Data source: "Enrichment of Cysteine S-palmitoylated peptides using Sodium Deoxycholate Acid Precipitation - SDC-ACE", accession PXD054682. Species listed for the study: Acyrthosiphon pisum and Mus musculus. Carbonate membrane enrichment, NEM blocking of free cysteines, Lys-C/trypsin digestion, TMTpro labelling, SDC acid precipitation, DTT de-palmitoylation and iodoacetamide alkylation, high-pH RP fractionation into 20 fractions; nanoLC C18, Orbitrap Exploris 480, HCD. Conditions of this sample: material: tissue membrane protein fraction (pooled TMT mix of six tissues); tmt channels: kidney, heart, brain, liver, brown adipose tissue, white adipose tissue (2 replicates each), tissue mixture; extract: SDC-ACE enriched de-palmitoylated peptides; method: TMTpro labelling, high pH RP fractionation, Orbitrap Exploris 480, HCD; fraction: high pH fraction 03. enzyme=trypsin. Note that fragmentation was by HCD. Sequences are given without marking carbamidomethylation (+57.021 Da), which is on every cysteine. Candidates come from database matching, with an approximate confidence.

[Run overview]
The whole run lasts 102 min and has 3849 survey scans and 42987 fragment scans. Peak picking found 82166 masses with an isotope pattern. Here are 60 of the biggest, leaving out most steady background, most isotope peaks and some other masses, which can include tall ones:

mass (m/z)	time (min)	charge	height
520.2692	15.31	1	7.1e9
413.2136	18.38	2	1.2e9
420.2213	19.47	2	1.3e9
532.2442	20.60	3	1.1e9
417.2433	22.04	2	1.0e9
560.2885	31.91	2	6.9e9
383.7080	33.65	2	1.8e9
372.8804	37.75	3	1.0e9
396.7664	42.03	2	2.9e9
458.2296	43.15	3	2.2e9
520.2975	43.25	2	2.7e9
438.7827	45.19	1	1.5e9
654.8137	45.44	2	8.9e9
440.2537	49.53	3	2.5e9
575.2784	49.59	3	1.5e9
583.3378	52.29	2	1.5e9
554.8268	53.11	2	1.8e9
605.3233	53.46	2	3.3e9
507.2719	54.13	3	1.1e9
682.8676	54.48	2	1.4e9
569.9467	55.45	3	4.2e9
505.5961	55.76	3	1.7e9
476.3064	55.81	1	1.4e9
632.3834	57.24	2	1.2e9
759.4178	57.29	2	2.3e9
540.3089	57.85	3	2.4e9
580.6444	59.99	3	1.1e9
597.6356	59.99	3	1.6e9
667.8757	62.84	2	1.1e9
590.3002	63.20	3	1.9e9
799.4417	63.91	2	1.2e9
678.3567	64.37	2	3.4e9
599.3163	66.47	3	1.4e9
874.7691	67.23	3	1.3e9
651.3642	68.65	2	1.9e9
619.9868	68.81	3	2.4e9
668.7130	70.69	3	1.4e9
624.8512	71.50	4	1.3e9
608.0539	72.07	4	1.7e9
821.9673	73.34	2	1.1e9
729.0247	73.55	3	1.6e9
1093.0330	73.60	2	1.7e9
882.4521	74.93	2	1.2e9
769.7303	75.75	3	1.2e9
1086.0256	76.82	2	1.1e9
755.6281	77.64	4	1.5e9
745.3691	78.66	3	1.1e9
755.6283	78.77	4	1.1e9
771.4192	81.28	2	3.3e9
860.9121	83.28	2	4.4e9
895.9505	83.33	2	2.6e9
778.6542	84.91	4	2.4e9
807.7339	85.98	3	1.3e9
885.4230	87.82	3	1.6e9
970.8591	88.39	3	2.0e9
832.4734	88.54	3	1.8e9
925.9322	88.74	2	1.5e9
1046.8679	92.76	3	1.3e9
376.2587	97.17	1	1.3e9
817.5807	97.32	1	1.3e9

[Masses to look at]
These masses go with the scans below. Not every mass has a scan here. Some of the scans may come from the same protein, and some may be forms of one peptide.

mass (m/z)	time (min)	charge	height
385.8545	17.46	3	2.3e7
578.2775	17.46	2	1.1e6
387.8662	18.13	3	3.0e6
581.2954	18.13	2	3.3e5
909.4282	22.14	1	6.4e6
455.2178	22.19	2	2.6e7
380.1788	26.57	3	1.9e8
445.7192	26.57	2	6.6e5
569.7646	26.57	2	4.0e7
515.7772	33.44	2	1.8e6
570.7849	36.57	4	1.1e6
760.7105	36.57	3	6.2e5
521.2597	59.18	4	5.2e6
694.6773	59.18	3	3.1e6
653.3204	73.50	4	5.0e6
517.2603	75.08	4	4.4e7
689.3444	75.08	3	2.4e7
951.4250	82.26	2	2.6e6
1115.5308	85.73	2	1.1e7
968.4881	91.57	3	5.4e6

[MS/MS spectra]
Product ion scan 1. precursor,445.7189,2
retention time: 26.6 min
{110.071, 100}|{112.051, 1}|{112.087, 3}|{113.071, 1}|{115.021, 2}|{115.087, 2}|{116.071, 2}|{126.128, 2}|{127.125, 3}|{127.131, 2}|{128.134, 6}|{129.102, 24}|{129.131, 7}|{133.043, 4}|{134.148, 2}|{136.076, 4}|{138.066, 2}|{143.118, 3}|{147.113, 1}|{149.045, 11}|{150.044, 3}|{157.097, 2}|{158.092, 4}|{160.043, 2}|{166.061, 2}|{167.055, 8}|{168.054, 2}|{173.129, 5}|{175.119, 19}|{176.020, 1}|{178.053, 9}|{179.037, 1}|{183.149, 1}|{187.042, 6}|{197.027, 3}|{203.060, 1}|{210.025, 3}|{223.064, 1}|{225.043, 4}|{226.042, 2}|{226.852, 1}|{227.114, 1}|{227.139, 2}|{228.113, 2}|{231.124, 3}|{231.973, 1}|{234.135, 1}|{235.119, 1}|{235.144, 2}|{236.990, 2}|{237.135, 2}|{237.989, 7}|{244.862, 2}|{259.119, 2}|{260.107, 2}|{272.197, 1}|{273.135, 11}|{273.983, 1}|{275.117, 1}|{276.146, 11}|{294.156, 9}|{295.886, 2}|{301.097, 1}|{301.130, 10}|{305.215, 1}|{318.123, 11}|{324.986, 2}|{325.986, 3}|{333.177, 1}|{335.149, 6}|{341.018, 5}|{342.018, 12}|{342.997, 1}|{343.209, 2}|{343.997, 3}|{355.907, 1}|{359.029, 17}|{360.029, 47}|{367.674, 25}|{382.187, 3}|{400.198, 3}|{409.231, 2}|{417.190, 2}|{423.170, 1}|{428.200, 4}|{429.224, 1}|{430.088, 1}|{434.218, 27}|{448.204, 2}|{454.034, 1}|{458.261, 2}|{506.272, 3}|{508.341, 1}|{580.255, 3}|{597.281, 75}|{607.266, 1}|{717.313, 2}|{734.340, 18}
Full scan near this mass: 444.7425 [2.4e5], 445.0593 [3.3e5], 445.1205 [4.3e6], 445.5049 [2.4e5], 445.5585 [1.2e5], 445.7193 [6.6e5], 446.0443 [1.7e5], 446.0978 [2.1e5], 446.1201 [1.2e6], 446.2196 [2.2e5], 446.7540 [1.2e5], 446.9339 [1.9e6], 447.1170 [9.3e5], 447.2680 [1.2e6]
First choice: GVHYVCR
ID confidence: 0.98
Other contenders: none in contention
What each peak is: {"175.119": "y1", "335.149": "y2", "434.218": "y3", "597.281": "y4", "734.340": "y5", "367.674": "y5^2", "157.097": "b2", "294.156": "b3", "158.092": "y1-NH3", "318.123": "y2-NH3", "417.190": "y3-NH3", "580.255": "y4-NH3", "717.313": "y5-NH3", "276.146": "b3-H2O", "129.102": "a2", "237.135": "int VH", "260.107": "int VC", "273.135": "int HY-CO", "301.130": "int HY", "400.198": "int VHY", "423.170": "int YVC", "110.071": "immonium H", "112.087": "immonium R-NH3", "133.043": "immonium C(cam)", "136.076": "immonium Y"}

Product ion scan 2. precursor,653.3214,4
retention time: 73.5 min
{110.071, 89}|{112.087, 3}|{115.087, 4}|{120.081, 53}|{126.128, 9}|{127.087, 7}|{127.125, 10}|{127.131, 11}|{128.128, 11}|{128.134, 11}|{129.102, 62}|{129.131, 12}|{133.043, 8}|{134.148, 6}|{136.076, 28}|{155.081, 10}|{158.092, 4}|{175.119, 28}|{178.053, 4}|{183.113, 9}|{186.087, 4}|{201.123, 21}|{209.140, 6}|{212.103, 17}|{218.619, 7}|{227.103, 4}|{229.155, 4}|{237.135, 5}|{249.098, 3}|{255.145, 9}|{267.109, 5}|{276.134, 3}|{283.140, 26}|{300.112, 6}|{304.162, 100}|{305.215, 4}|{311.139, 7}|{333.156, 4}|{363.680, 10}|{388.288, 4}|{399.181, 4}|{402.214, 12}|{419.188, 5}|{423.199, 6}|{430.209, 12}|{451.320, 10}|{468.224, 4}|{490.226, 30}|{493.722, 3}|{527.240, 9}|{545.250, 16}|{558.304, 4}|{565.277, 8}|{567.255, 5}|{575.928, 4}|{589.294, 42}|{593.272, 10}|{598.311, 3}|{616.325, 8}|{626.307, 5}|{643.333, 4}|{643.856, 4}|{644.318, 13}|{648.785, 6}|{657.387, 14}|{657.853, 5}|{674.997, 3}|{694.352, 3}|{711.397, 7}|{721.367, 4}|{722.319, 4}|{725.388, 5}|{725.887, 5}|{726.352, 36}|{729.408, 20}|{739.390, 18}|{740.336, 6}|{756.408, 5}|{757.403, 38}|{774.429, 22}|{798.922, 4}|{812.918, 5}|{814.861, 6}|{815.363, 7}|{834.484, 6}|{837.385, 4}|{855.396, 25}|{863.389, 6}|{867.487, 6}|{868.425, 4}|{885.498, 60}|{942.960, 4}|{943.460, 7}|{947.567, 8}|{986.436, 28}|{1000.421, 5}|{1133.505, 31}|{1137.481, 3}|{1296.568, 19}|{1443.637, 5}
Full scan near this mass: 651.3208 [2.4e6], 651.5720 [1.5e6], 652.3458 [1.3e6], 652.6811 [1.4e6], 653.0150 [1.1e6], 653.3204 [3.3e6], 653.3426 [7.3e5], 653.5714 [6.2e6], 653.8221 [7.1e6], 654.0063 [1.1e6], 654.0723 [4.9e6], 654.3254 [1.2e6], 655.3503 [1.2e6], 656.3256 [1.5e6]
First choice: EVCRVLKPGGAFYFMEHVADER
ID confidence: 0.99
Other contenders: none in contention
What each peak is: {"175.119": "y1", "304.162": "y2", "419.188": "y3", "490.226": "y4", "589.294": "y5", "726.352": "y6", "363.680": "y6^2", "855.396": "y7", "986.436": "y8", "493.722": "y8^2", "1133.505": "y9", "567.255": "y9^2", "1296.568": "y10", "648.785": "y10^2", "1443.637": "y11", "722.319": "y11^2", "814.861": "y14^2", "863.389": "y15^2", "575.928": "y15^3", "545.250": "b4", "644.318": "b5", "757.403": "b6", "885.498": "b7", "657.853": "b12^2", "739.390": "b13^2", "812.918": "b14^2", "942.960": "b16^2", "158.092": "y1-NH3", "837.385": "y7-H2O", "527.240": "b4-H2O", "626.307": "b5-H2O", "867.487": "b7-H2O", "201.123": "a2", "616.325": "a5", "729.408": "a6", "127.087": "int PG-CO", "155.081": "int PG", "186.087": "int GGA", "209.140": "int HV-CO", "212.103": "int PGG", "237.135": "int HV", "249.098": "int EH-H2O", "267.109": "int EH", "276.134": "int GAF", "283.140": "int PGGA", "311.139": "int FY", "333.156": "int GGAF", "423.199": "int HVAD", "430.209": "int PGGAF", "593.272": "int PGGAFY", "110.071": "immonium H", "112.087": "immonium R-NH3", "120.081": "immonium F", "133.043": "immonium C(cam)", "136.076": "immonium Y", "815.363": "y14^2+i", "943.460": "b16^2+i"}

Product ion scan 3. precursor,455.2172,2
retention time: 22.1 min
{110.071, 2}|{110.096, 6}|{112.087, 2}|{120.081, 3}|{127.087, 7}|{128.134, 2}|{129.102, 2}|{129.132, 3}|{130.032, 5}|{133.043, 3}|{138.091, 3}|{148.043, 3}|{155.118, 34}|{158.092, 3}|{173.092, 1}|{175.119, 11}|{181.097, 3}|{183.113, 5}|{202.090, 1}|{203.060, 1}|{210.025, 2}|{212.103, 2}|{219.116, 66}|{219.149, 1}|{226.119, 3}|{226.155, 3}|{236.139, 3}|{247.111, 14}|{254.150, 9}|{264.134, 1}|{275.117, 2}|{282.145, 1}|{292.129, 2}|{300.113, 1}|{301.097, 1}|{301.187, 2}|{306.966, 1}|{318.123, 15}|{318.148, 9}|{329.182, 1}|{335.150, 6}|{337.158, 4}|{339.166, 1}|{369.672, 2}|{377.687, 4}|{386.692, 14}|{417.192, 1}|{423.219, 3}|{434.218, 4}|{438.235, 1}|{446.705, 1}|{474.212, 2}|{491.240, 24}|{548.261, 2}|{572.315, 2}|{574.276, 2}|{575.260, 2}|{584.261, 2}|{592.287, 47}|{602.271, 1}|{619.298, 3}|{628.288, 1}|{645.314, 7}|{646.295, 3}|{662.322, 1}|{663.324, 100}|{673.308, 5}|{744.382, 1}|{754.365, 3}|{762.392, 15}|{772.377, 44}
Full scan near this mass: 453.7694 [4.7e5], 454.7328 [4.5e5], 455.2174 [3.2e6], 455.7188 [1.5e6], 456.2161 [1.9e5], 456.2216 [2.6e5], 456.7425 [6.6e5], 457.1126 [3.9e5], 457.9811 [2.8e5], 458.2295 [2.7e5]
First choice: M(ox)VATGVCR
ID confidence: 0.99
Other contenders: none in contention
What each peak is: {"175.119": "y1", "335.150": "y2", "434.218": "y3", "491.240": "y4", "592.287": "y5", "663.324": "y6", "762.392": "y7", "247.111": "b2", "318.148": "b3", "158.092": "y1-NH3", "318.123": "y2-NH3", "417.192": "y3-NH3", "474.212": "y4-NH3", "574.276": "y5-H2O", "575.260": "y5-NH3", "645.314": "y6-H2O", "646.295": "y6-NH3", "744.382": "y7-H2O", "183.113": "b2-CH4SO", "254.150": "b3-CH4SO", "219.116": "a2", "423.219": "parent-CH4SO^2", "446.705": "parent-NH3^2", "173.092": "int AT", "329.182": "int VATG", "112.087": "immonium R-NH3", "133.043": "immonium C(cam)"}

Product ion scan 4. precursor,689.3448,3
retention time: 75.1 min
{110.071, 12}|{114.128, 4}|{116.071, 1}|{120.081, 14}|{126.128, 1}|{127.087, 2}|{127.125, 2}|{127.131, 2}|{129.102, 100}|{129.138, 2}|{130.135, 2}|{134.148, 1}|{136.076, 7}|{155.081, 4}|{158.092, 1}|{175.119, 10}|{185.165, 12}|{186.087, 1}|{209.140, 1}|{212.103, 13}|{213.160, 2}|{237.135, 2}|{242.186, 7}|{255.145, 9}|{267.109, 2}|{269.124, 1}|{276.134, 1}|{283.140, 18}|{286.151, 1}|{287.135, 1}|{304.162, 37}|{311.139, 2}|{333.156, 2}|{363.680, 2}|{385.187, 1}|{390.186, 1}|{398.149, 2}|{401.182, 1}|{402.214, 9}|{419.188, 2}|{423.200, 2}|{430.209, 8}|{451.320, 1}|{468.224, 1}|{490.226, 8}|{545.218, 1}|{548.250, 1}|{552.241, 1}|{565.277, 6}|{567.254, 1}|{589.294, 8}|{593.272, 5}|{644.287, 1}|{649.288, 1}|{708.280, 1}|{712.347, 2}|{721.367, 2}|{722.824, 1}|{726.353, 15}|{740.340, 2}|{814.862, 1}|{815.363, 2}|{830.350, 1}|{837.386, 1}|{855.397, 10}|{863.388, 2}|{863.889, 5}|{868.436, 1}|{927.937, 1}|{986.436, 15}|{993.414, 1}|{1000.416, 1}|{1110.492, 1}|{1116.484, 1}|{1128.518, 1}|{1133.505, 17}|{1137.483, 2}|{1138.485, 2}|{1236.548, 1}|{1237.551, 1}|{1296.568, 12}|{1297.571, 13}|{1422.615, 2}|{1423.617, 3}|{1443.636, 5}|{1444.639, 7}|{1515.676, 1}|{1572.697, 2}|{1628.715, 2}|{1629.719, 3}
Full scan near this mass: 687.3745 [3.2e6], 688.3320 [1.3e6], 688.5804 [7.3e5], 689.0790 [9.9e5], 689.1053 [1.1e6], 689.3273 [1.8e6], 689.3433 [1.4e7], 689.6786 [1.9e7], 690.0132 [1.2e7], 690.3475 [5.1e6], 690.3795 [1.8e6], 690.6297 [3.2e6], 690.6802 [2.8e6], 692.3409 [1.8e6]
Relative to scan 2, the neutral mass is about 544.24 Da lighter. Recurring here: scan 2's y7, y8, y9, y9^2, y10, y11, y14^2 and y15^2. Moved by the same mass: scan 2's b6 to 213.160 (b2 here).
First choice: VLKPGGAFYFMEHVADER
ID confidence: 0.99
Other contenders: none in contention
What each peak is: {"175.119": "y1", "304.162": "y2", "419.188": "y3", "490.226": "y4", "589.294": "y5", "726.353": "y6", "363.680": "y6^2", "855.397": "y7", "986.436": "y8", "1133.505": "y9", "567.254": "y9^2", "1296.568": "y10", "1443.636": "y11", "1628.715": "y14", "814.862": "y14^2", "863.388": "y15^2", "213.160": "b2", "158.092": "y1-NH3", "286.151": "y2-H2O", "287.135": "y2-NH3", "401.182": "y3-H2O", "837.386": "y7-H2O", "1116.484": "y9-NH3", "185.165": "a2", "127.087": "int PG-CO", "155.081": "int PG", "186.087": "int GGA", "209.140": "int HV-CO", "212.103": "int PGG", "237.135": "int HV", "242.186": "int LK", "267.109": "int EH", "276.134": "int GAF", "283.140": "int PGGA", "311.139": "int FY", "333.156": "int GGAF", "398.149": "int MEH", "423.200": "int HVAD", "430.209": "int PGGAF", "545.218": "int FMEH", "593.272": "int PGGAFY", "110.071": "immonium H", "120.081": "immonium F", "136.076": "immonium Y", "815.363": "y14^2+i", "1297.571": "y10+i", "1444.639": "y11+i", "1629.719": "y14+i"}

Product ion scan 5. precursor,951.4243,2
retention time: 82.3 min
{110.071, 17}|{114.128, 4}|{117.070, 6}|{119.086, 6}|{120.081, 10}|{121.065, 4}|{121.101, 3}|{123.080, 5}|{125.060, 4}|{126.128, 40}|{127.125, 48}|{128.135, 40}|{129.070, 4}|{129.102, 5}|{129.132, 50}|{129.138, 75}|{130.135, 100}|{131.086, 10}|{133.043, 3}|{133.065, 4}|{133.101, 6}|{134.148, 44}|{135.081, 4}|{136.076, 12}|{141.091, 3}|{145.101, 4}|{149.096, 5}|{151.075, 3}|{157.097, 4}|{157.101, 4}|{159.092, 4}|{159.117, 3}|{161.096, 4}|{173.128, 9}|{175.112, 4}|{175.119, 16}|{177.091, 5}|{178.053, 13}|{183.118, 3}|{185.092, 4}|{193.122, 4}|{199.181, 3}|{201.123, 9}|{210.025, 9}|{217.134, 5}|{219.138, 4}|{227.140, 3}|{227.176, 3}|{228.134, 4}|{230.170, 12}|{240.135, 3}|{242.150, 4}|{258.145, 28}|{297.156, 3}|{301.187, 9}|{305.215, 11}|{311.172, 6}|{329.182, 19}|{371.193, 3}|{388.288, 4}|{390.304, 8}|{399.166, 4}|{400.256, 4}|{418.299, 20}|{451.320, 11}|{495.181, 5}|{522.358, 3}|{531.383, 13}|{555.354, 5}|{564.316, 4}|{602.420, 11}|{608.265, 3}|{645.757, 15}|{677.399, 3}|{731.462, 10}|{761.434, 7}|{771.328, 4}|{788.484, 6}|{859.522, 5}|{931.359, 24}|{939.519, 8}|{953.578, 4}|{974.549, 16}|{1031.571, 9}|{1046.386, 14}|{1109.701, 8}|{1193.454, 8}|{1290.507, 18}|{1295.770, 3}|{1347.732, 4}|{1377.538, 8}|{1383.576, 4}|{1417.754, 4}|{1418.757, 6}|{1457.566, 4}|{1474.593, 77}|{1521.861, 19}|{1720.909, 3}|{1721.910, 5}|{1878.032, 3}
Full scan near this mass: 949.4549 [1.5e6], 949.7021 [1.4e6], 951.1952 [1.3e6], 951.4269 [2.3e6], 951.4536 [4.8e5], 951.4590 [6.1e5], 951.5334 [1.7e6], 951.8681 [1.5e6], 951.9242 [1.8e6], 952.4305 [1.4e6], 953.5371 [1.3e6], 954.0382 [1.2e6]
First choice: SLGAVPSPFDCYLCCR
ID confidence: 0.99
Other contenders: none in contention
What each peak is: {"175.119": "y1", "495.181": "y3", "608.265": "y4", "771.328": "y5", "931.359": "y6", "1046.386": "y7", "1193.454": "y8", "1290.507": "y9", "645.757": "y9^2", "1377.538": "y10", "1474.593": "y11", "201.123": "b2", "258.145": "b3", "329.182": "b4", "1457.566": "y11-NH3", "240.135": "b3-H2O", "311.172": "b4-H2O", "173.128": "a2", "301.187": "a4", "228.134": "int GAV", "242.150": "int LGA", "120.081": "immonium F", "133.043": "immonium C(cam)", "136.076": "immonium Y"}

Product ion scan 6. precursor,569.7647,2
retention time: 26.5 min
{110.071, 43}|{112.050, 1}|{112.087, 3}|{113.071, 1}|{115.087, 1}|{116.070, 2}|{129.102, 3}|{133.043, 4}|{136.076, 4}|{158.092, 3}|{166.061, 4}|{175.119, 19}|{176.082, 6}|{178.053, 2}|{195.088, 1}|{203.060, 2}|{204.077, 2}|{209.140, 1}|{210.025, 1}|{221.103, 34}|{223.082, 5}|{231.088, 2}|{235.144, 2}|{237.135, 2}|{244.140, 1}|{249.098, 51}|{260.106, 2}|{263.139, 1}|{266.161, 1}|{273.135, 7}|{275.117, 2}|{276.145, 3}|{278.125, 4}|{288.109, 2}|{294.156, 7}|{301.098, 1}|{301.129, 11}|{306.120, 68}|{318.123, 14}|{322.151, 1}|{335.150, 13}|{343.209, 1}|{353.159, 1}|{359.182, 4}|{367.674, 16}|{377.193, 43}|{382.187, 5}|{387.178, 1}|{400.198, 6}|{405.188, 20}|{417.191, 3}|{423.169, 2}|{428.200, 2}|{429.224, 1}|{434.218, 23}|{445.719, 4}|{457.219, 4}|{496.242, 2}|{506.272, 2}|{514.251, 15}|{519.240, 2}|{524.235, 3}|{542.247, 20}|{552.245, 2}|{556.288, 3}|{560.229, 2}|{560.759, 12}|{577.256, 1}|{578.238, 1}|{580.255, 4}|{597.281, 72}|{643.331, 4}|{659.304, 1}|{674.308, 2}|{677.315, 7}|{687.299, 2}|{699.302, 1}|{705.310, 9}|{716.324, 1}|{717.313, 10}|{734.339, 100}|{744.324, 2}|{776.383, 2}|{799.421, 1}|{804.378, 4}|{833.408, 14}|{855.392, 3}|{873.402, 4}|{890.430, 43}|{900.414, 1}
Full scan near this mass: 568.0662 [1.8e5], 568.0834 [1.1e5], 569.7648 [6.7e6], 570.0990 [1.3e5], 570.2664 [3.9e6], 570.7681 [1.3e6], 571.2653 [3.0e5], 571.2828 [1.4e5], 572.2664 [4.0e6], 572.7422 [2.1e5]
Relative to scan 1, the neutral mass is about 248.09 Da heavier. The two peak together, so the shorter may have broken off the longer in the ion source. The peaks in common include that scan's y1, y2, y3, y4, y5 and y5^2. Shifted by that mass: that scan's b2 to 405.188 (b4 here), b3 to 542.247 (b5 here).
First choice: (pyro)-QHGVHYVCR
ID confidence: 0.99
Other contenders: none in contention
What each peak is: {"175.119": "y1", "335.150": "y2", "434.218": "y3", "597.281": "y4", "734.339": "y5", "367.674": "y5^2", "833.408": "y6", "890.430": "y7", "445.719": "y7^2", "514.251": "y8^2", "249.098": "b2", "306.120": "b3", "405.188": "b4", "542.247": "b5", "705.310": "b6", "353.159": "b6^2", "804.378": "b7", "158.092": "y1-NH3", "318.123": "y2-NH3", "417.191": "y3-NH3", "580.255": "y4-NH3", "717.313": "y5-NH3", "873.402": "y7-NH3", "231.088": "b2-H2O", "288.109": "b3-H2O", "387.178": "b4-H2O", "524.235": "b5-H2O", "687.299": "b6-H2O", "221.103": "a2", "278.125": "a3", "377.193": "a4", "677.315": "a6", "776.383": "a7", "560.759": "parent-H2O^2", "195.088": "int HG", "209.140": "int VH-CO", "235.144": "int YV-CO", "237.135": "int VH", "260.106": "int VC", "263.139": "int YV", "273.135": "int HY-CO", "294.156": "int HGV", "301.129": "int HY", "400.198": "int VHY", "423.169": "int YVC", "457.219": "int GVHY", "560.229": "int HYVC", "110.071": "immonium H", "112.087": "immonium R-NH3", "133.043": "immonium C(cam)", "136.076": "immonium Y"}

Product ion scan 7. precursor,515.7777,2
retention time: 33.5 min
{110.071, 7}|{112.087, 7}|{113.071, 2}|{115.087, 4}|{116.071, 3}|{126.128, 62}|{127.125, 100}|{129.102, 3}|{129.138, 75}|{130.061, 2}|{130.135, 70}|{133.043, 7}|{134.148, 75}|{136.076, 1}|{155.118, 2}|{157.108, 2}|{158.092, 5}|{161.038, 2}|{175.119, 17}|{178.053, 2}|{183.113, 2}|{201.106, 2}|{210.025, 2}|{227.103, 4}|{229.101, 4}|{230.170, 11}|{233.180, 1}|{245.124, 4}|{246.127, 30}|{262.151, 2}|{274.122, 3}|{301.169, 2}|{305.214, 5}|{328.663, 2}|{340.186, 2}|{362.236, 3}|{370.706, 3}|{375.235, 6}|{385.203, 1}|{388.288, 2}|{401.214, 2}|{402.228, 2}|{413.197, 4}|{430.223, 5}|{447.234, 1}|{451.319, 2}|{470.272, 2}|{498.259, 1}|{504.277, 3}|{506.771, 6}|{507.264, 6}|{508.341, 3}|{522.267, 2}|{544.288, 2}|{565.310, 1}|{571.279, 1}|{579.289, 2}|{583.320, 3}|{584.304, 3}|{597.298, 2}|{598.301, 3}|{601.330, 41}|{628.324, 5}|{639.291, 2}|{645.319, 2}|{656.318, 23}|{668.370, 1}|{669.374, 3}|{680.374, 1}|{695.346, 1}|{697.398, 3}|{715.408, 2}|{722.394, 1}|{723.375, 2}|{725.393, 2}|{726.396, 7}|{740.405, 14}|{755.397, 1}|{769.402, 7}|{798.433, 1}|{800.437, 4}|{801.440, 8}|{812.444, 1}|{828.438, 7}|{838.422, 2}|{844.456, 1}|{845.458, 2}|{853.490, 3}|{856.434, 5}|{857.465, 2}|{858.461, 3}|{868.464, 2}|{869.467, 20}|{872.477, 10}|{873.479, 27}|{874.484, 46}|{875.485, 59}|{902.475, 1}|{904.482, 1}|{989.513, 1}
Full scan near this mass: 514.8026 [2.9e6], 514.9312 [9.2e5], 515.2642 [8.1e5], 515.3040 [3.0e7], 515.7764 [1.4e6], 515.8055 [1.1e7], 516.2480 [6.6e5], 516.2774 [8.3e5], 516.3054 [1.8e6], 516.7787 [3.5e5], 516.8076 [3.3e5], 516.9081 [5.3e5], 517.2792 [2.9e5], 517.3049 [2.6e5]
First choice: CIRPEISR
ID confidence: 0.95
Other contenders: none in contention
What each peak is: {"175.119": "y1", "262.151": "y2", "375.235": "y3", "504.277": "y4", "601.330": "y5", "301.169": "y5^2", "274.122": "b2", "430.223": "b3", "656.318": "b5", "328.663": "b5^2", "769.402": "b6", "385.203": "b6^2", "856.434": "b7", "157.108": "y1-H2O", "158.092": "y1-NH3", "245.124": "y2-NH3", "583.320": "y5-H2O", "584.304": "y5-NH3", "740.405": "y6-NH3", "370.706": "y6-NH3^2", "853.490": "y7-NH3", "413.197": "b3-NH3", "639.291": "b5-NH3", "838.422": "b7-H2O", "133.043": "a1", "246.127": "a2", "402.228": "a3", "628.324": "a5", "828.438": "a7", "506.771": "parent-H2O^2", "507.264": "parent-NH3^2", "340.186": "int PEI", "112.087": "immonium R-NH3"}

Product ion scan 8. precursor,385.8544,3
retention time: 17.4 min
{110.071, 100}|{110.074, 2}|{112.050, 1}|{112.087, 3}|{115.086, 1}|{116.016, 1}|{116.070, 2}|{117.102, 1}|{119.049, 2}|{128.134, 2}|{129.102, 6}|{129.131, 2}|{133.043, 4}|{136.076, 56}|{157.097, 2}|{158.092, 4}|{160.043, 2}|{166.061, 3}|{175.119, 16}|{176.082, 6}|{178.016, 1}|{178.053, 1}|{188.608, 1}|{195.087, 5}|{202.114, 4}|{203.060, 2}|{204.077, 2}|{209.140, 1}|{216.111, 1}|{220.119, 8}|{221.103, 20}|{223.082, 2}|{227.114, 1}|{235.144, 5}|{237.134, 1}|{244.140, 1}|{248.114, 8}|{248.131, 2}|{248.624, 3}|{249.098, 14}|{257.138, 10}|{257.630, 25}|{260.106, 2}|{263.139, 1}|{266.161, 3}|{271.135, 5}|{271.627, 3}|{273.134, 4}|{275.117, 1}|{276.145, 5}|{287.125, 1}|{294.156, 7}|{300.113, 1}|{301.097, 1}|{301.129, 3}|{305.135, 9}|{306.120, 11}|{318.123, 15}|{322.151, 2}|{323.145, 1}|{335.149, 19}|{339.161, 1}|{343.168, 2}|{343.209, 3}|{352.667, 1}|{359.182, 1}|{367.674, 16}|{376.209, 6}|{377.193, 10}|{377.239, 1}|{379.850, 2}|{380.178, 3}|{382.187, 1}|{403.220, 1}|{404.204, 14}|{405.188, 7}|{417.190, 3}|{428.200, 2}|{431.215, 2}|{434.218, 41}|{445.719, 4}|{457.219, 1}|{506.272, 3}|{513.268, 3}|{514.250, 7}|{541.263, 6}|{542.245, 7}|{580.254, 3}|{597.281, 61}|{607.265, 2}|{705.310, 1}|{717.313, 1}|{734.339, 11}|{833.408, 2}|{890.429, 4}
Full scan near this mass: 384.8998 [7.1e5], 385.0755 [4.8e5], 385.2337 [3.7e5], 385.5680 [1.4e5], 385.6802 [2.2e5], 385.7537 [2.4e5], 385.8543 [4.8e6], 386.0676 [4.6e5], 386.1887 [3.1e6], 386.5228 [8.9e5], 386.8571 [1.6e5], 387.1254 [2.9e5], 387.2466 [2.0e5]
Against scan 6, the neutral mass is about 17.03 Da heavier. Shared peaks include that scan's y3, y4, y5, y5^2, y6, y7, y7^2 and y8^2. Moved by the same mass: scan 6's b3 to 323.145.
First choice: QHGVHYVCR
ID confidence: 0.99
Other contenders: none in contention
What each peak is: {"175.119": "y1", "335.149": "y2", "434.218": "y3", "597.281": "y4", "734.339": "y5", "367.674": "y5^2", "833.408": "y6", "890.429": "y7", "445.719": "y7^2", "514.250": "y8^2", "343.168": "y8^3", "323.145": "b3", "158.092": "y1-NH3", "318.123": "y2-NH3", "417.190": "y3-NH3", "580.254": "y4-NH3", "717.313": "y5-NH3", "248.114": "b2-H2O", "249.098": "b2-NH3", "305.135": "b3-H2O", "306.120": "b3-NH3", "404.204": "b4-H2O", "405.188": "b4-NH3", "541.263": "b5-H2O", "542.245": "b5-NH3", "271.135": "b5-H2O^2", "271.627": "b5-NH3^2", "705.310": "b6-NH3", "352.667": "b6-H2O^2", "379.850": "parent-H2O^3", "380.178": "parent-NH3^3", "129.102": "int GV-CO", "157.097": "int GV", "195.087": "int HG", "209.140": "int VH-CO", "235.144": "int YV-CO", "237.134": "int VH", "260.106": "int VC", "263.139": "int YV", "273.134": "int HY-CO", "294.156": "int HGV", "301.129": "int HY", "431.215": "int HGVH", "457.219": "int GVHY", "110.071": "immonium H", "112.087": "immonium R-NH3", "133.043": "immonium C(cam)", "136.076": "immonium Y"}

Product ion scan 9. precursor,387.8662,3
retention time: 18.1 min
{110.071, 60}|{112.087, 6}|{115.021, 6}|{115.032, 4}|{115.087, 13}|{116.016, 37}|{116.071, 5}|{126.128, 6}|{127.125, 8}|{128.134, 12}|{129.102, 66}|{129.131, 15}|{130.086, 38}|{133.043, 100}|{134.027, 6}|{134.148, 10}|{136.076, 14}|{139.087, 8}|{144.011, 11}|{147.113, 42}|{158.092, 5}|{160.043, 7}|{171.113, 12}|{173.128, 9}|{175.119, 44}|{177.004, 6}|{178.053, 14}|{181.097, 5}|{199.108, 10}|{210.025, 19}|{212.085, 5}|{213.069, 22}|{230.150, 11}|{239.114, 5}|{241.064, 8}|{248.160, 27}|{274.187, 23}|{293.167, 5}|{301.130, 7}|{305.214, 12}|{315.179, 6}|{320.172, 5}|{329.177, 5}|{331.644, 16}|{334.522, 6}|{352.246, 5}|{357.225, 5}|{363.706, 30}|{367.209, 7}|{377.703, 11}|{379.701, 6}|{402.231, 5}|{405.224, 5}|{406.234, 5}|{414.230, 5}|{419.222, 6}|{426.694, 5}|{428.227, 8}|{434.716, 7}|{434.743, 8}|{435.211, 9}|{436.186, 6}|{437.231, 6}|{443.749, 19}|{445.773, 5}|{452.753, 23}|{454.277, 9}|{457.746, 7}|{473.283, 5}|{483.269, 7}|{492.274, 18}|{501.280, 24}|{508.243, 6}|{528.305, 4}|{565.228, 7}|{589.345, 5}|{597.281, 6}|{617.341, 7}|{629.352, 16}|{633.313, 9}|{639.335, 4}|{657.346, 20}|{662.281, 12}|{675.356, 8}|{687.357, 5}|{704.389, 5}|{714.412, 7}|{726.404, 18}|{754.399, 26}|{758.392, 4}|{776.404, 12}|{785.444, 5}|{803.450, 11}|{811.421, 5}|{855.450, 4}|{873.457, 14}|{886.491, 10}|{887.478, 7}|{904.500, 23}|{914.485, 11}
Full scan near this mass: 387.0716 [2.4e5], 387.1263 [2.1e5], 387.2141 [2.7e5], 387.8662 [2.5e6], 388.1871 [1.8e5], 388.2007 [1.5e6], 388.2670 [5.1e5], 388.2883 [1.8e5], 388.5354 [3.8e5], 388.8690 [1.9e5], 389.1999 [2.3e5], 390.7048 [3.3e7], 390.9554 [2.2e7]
First choice: CPTVRYHTK
ID confidence: 0.99
Other contenders: none in contention
What each peak is: {"147.113": "y1", "248.160": "y2", "704.389": "y5", "803.450": "y6", "402.231": "y6^2", "904.500": "y7", "452.753": "y7^2", "501.280": "y8^2", "334.522": "y8^3", "508.243": "b8^2", "129.102": "y1-H2O", "130.086": "y1-NH3", "230.150": "y2-H2O", "116.071": "y2-NH3^2", "367.209": "y3-H2O", "687.357": "y5-NH3", "785.444": "y6-H2O", "886.491": "y7-H2O", "887.478": "y7-NH3", "443.749": "y7-H2O^2", "492.274": "y8-H2O^2", "597.281": "b5-NH3", "133.043": "a1", "357.225": "int TVR", "454.277": "int PTVR", "617.341": "int PTVRY", "754.399": "int PTVRYH", "110.071": "immonium H", "112.087": "immonium R-NH3", "136.076": "immonium Y"}

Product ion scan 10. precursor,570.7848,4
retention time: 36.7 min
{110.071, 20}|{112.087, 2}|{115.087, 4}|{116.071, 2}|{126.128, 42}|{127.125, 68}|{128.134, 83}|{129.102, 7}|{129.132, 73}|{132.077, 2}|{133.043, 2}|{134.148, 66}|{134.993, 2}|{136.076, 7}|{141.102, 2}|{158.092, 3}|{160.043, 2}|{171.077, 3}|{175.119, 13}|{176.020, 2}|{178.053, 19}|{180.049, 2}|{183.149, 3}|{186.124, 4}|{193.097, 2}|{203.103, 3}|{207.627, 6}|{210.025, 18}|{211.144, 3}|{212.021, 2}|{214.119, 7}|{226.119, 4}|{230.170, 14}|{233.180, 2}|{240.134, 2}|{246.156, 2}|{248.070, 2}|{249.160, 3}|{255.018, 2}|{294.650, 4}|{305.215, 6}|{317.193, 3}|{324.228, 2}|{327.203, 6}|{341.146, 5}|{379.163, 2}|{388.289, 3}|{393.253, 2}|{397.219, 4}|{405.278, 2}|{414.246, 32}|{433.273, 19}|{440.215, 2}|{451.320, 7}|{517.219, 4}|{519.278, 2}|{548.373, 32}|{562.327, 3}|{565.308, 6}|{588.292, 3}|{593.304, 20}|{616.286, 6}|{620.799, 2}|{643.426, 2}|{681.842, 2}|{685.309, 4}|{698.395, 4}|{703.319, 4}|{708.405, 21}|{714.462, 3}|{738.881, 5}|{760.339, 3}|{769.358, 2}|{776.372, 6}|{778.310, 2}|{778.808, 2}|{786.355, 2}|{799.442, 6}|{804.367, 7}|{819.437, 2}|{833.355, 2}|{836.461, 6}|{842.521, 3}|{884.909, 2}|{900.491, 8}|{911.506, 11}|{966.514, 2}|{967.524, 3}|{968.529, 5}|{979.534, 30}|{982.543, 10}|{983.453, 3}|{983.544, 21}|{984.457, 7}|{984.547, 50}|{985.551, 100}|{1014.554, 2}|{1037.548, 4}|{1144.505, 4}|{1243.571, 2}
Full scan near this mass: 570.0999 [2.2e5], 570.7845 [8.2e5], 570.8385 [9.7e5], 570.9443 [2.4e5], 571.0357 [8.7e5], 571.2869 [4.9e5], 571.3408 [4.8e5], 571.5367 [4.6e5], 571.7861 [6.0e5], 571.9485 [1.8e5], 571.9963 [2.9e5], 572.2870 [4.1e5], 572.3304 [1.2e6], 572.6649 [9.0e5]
First choice: ACREVSTPQDVHTTQGVPAAR
ID confidence: 0.90
Other contenders: none in contention
What each peak is: {"175.119": "y1", "246.156": "y2", "317.193": "y3", "414.246": "y4", "207.627": "y4^2", "698.395": "y7", "799.442": "y8", "900.491": "y9", "1037.548": "y10", "519.278": "y10^2", "738.881": "y14^2", "517.219": "b4", "616.286": "b5", "703.319": "b6", "804.367": "b7", "1144.505": "b10", "1243.571": "b11", "158.092": "y1-NH3", "397.219": "y4-NH3", "681.842": "y13-NH3^2", "685.309": "b6-H2O", "786.355": "b7-H2O", "588.292": "a5", "776.372": "a7", "110.071": "immonium H", "112.087": "immonium R-NH3", "133.043": "immonium C(cam)"}

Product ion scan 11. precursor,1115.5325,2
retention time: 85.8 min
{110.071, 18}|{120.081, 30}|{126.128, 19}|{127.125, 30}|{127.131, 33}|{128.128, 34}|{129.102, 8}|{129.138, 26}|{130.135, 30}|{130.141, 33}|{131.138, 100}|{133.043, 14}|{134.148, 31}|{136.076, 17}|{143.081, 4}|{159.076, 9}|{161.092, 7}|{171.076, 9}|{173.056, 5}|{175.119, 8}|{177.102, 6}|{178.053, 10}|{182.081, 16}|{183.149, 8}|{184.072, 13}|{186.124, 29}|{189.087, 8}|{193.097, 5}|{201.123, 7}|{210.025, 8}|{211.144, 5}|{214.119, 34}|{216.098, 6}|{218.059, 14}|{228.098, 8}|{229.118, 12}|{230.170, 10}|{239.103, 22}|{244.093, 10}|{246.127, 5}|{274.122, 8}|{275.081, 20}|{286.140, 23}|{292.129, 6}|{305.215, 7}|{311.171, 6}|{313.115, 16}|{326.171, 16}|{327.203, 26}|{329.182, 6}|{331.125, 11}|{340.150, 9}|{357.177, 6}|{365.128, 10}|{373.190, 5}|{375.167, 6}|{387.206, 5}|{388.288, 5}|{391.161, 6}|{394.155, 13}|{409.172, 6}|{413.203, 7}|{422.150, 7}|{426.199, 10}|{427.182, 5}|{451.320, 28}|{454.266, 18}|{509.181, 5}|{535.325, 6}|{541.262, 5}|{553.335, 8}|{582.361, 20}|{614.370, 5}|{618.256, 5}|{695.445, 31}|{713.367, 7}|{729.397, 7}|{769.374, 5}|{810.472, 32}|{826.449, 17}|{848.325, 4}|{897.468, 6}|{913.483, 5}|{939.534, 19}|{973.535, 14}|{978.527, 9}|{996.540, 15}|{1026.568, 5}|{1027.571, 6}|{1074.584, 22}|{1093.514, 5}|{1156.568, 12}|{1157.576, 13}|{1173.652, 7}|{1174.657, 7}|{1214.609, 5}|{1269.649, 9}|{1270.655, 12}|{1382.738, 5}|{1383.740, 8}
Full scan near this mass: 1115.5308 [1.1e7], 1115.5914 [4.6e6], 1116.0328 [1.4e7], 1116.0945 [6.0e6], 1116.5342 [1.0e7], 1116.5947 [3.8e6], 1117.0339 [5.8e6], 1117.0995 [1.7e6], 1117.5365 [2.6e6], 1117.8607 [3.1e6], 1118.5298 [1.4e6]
First choice: IDGASPLDKVCLIGCGFSTGY
ID confidence: 0.99
Other contenders: none in contention
What each peak is: {"182.081": "y1", "239.103": "y2", "340.150": "y3", "427.182": "y4", "848.325": "y8", "229.118": "b2", "286.140": "b3", "357.177": "b4", "541.262": "b6", "769.374": "b8", "897.468": "b9", "996.540": "b10", "1156.568": "b11", "1269.649": "b12", "1382.738": "b13", "409.172": "y4-H2O", "426.199": "b5-H2O", "978.527": "b10-H2O", "201.123": "a2", "329.182": "a4", "120.081": "immonium F", "133.043": "immonium C(cam)", "136.076": "immonium Y", "1157.576": "b11+i", "1270.655": "b12+i", "1383.740": "b13+i"}

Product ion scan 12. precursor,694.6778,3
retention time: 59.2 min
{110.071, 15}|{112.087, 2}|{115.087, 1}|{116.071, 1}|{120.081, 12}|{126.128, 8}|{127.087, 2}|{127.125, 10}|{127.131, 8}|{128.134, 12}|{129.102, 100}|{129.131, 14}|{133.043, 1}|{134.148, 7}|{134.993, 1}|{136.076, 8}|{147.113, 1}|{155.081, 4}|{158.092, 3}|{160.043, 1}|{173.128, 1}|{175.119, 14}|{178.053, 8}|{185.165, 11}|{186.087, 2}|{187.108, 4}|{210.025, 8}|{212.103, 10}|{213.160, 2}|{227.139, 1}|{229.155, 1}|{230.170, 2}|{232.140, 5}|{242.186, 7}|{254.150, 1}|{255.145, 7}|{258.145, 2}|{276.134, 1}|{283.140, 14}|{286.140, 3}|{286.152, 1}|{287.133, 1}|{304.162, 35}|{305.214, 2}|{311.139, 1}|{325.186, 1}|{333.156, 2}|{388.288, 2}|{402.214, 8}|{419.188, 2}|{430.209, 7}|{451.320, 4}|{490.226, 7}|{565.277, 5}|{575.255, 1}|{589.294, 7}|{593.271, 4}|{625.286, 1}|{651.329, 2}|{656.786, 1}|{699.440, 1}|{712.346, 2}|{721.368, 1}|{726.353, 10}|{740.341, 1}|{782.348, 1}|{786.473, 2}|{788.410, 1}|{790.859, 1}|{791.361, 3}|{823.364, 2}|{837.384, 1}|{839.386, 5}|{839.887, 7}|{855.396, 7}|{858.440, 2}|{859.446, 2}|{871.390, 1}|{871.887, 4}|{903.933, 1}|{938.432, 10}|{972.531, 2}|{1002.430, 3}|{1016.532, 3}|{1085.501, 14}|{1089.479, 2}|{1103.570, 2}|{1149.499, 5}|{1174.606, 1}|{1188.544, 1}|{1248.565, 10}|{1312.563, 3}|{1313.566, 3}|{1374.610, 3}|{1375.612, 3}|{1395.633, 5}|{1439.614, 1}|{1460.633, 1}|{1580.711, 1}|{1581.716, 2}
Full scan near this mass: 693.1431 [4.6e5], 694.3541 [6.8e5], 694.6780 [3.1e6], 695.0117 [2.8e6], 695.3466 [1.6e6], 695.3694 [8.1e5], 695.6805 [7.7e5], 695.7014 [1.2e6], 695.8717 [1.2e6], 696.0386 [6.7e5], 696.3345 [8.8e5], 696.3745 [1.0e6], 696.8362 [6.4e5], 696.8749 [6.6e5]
Relative to scan 4, this peptide measures about 16.00 Da heavier. The peaks in common include that scan's b2, y1, y2, y3, y4, y5, y6 and y7. Moved by the same mass, divided by the ion's charge: scan 4's y8 to 1002.430, y9 to 1149.499, y9^2 to 575.255, y10 to 1312.563, y15^2 to 871.390.
First choice: VLKPGGAFYFM(ox)EHVADER
ID confidence: 0.99
Other contenders: none in contention
What each peak is: {"175.119": "y1", "304.162": "y2", "419.188": "y3", "490.226": "y4", "589.294": "y5", "726.353": "y6", "855.396": "y7", "1002.430": "y8", "1149.499": "y9", "575.255": "y9^2", "1312.563": "y10", "656.786": "y10^2", "871.390": "y15^2", "213.160": "b2", "158.092": "y1-NH3", "286.152": "y2-H2O", "287.133": "y2-NH3", "837.384": "y7-H2O", "938.432": "y8-CH4SO", "1085.501": "y9-CH4SO", "1248.565": "y10-CH4SO", "1395.633": "y11-CH4SO", "1580.711": "y14-CH4SO", "839.386": "y15-CH4SO^2", "185.165": "a2", "186.087": "int GGA", "212.103": "int PGG", "276.134": "int GAF", "283.140": "int PGGA", "286.140": "int VAD", "333.156": "int GGAF", "430.209": "int PGGAF", "593.271": "int PGGAFY", "110.071": "immonium H", "112.087": "immonium R-NH3", "120.081": "immonium F", "136.076": "immonium Y", "839.887": "y15-CH4SO^2+i", "1313.566": "y10+i", "1581.716": "y14-CH4SO+i"}

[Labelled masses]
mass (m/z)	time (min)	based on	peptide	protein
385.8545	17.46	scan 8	QHGVHYVCR	Tapbp
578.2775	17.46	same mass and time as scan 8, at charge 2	QHGVHYVCR	Tapbp
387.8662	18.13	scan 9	CPTVRYHTK	Rpl13
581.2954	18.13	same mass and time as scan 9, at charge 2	CPTVRYHTK	Rpl13
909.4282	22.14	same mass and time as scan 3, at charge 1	M(ox)VATGVCR	Adh1
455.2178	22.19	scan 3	M(ox)VATGVCR	Adh1
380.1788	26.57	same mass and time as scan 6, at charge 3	(pyro)-QHGVHYVCR	Tapbp
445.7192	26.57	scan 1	GVHYVCR	Tapbp
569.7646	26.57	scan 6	(pyro)-QHGVHYVCR	Tapbp
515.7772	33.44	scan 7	CIRPEISR	Mgat1
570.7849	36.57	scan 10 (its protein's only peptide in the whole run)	ACREVSTPQDVHTTQGVPAAR	Vps13c (rests on one peptide)
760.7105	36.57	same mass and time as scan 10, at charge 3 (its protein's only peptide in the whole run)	ACREVSTPQDVHTTQGVPAAR	Vps13c (rests on one peptide)
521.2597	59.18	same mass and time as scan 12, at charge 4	VLKPGGAFYFM(ox)EHVADER	Tmt1a
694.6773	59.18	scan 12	VLKPGGAFYFM(ox)EHVADER	Tmt1a
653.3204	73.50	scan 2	EVCRVLKPGGAFYFMEHVADER	Tmt1a
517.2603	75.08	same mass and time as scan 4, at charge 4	VLKPGGAFYFMEHVADER	Tmt1a
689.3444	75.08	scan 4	VLKPGGAFYFMEHVADER	Tmt1a
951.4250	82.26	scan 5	SLGAVPSPFDCYLCCR	Cth
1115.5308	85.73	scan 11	IDGASPLDKVCLIGCGFSTGY	Adh1
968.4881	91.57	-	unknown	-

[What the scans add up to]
- Scans 1, 6 and 8: 2 peptides of Tapasin (Tapbp, Q9R233). These scans cover residues 378-386 of its 465 residues.
- Scans 2, 4 and 12: 2 peptides of UbiE1 (Tmt1a, Q1XG79). These scans cover residues 159-180 of its 246 residues.
- Scans 3 and 11: 2 peptides of Alcohol dehydrogenase 1 (Adh1, P00329). These scans cover residues 41-48 and 161-181 of its 375 residues.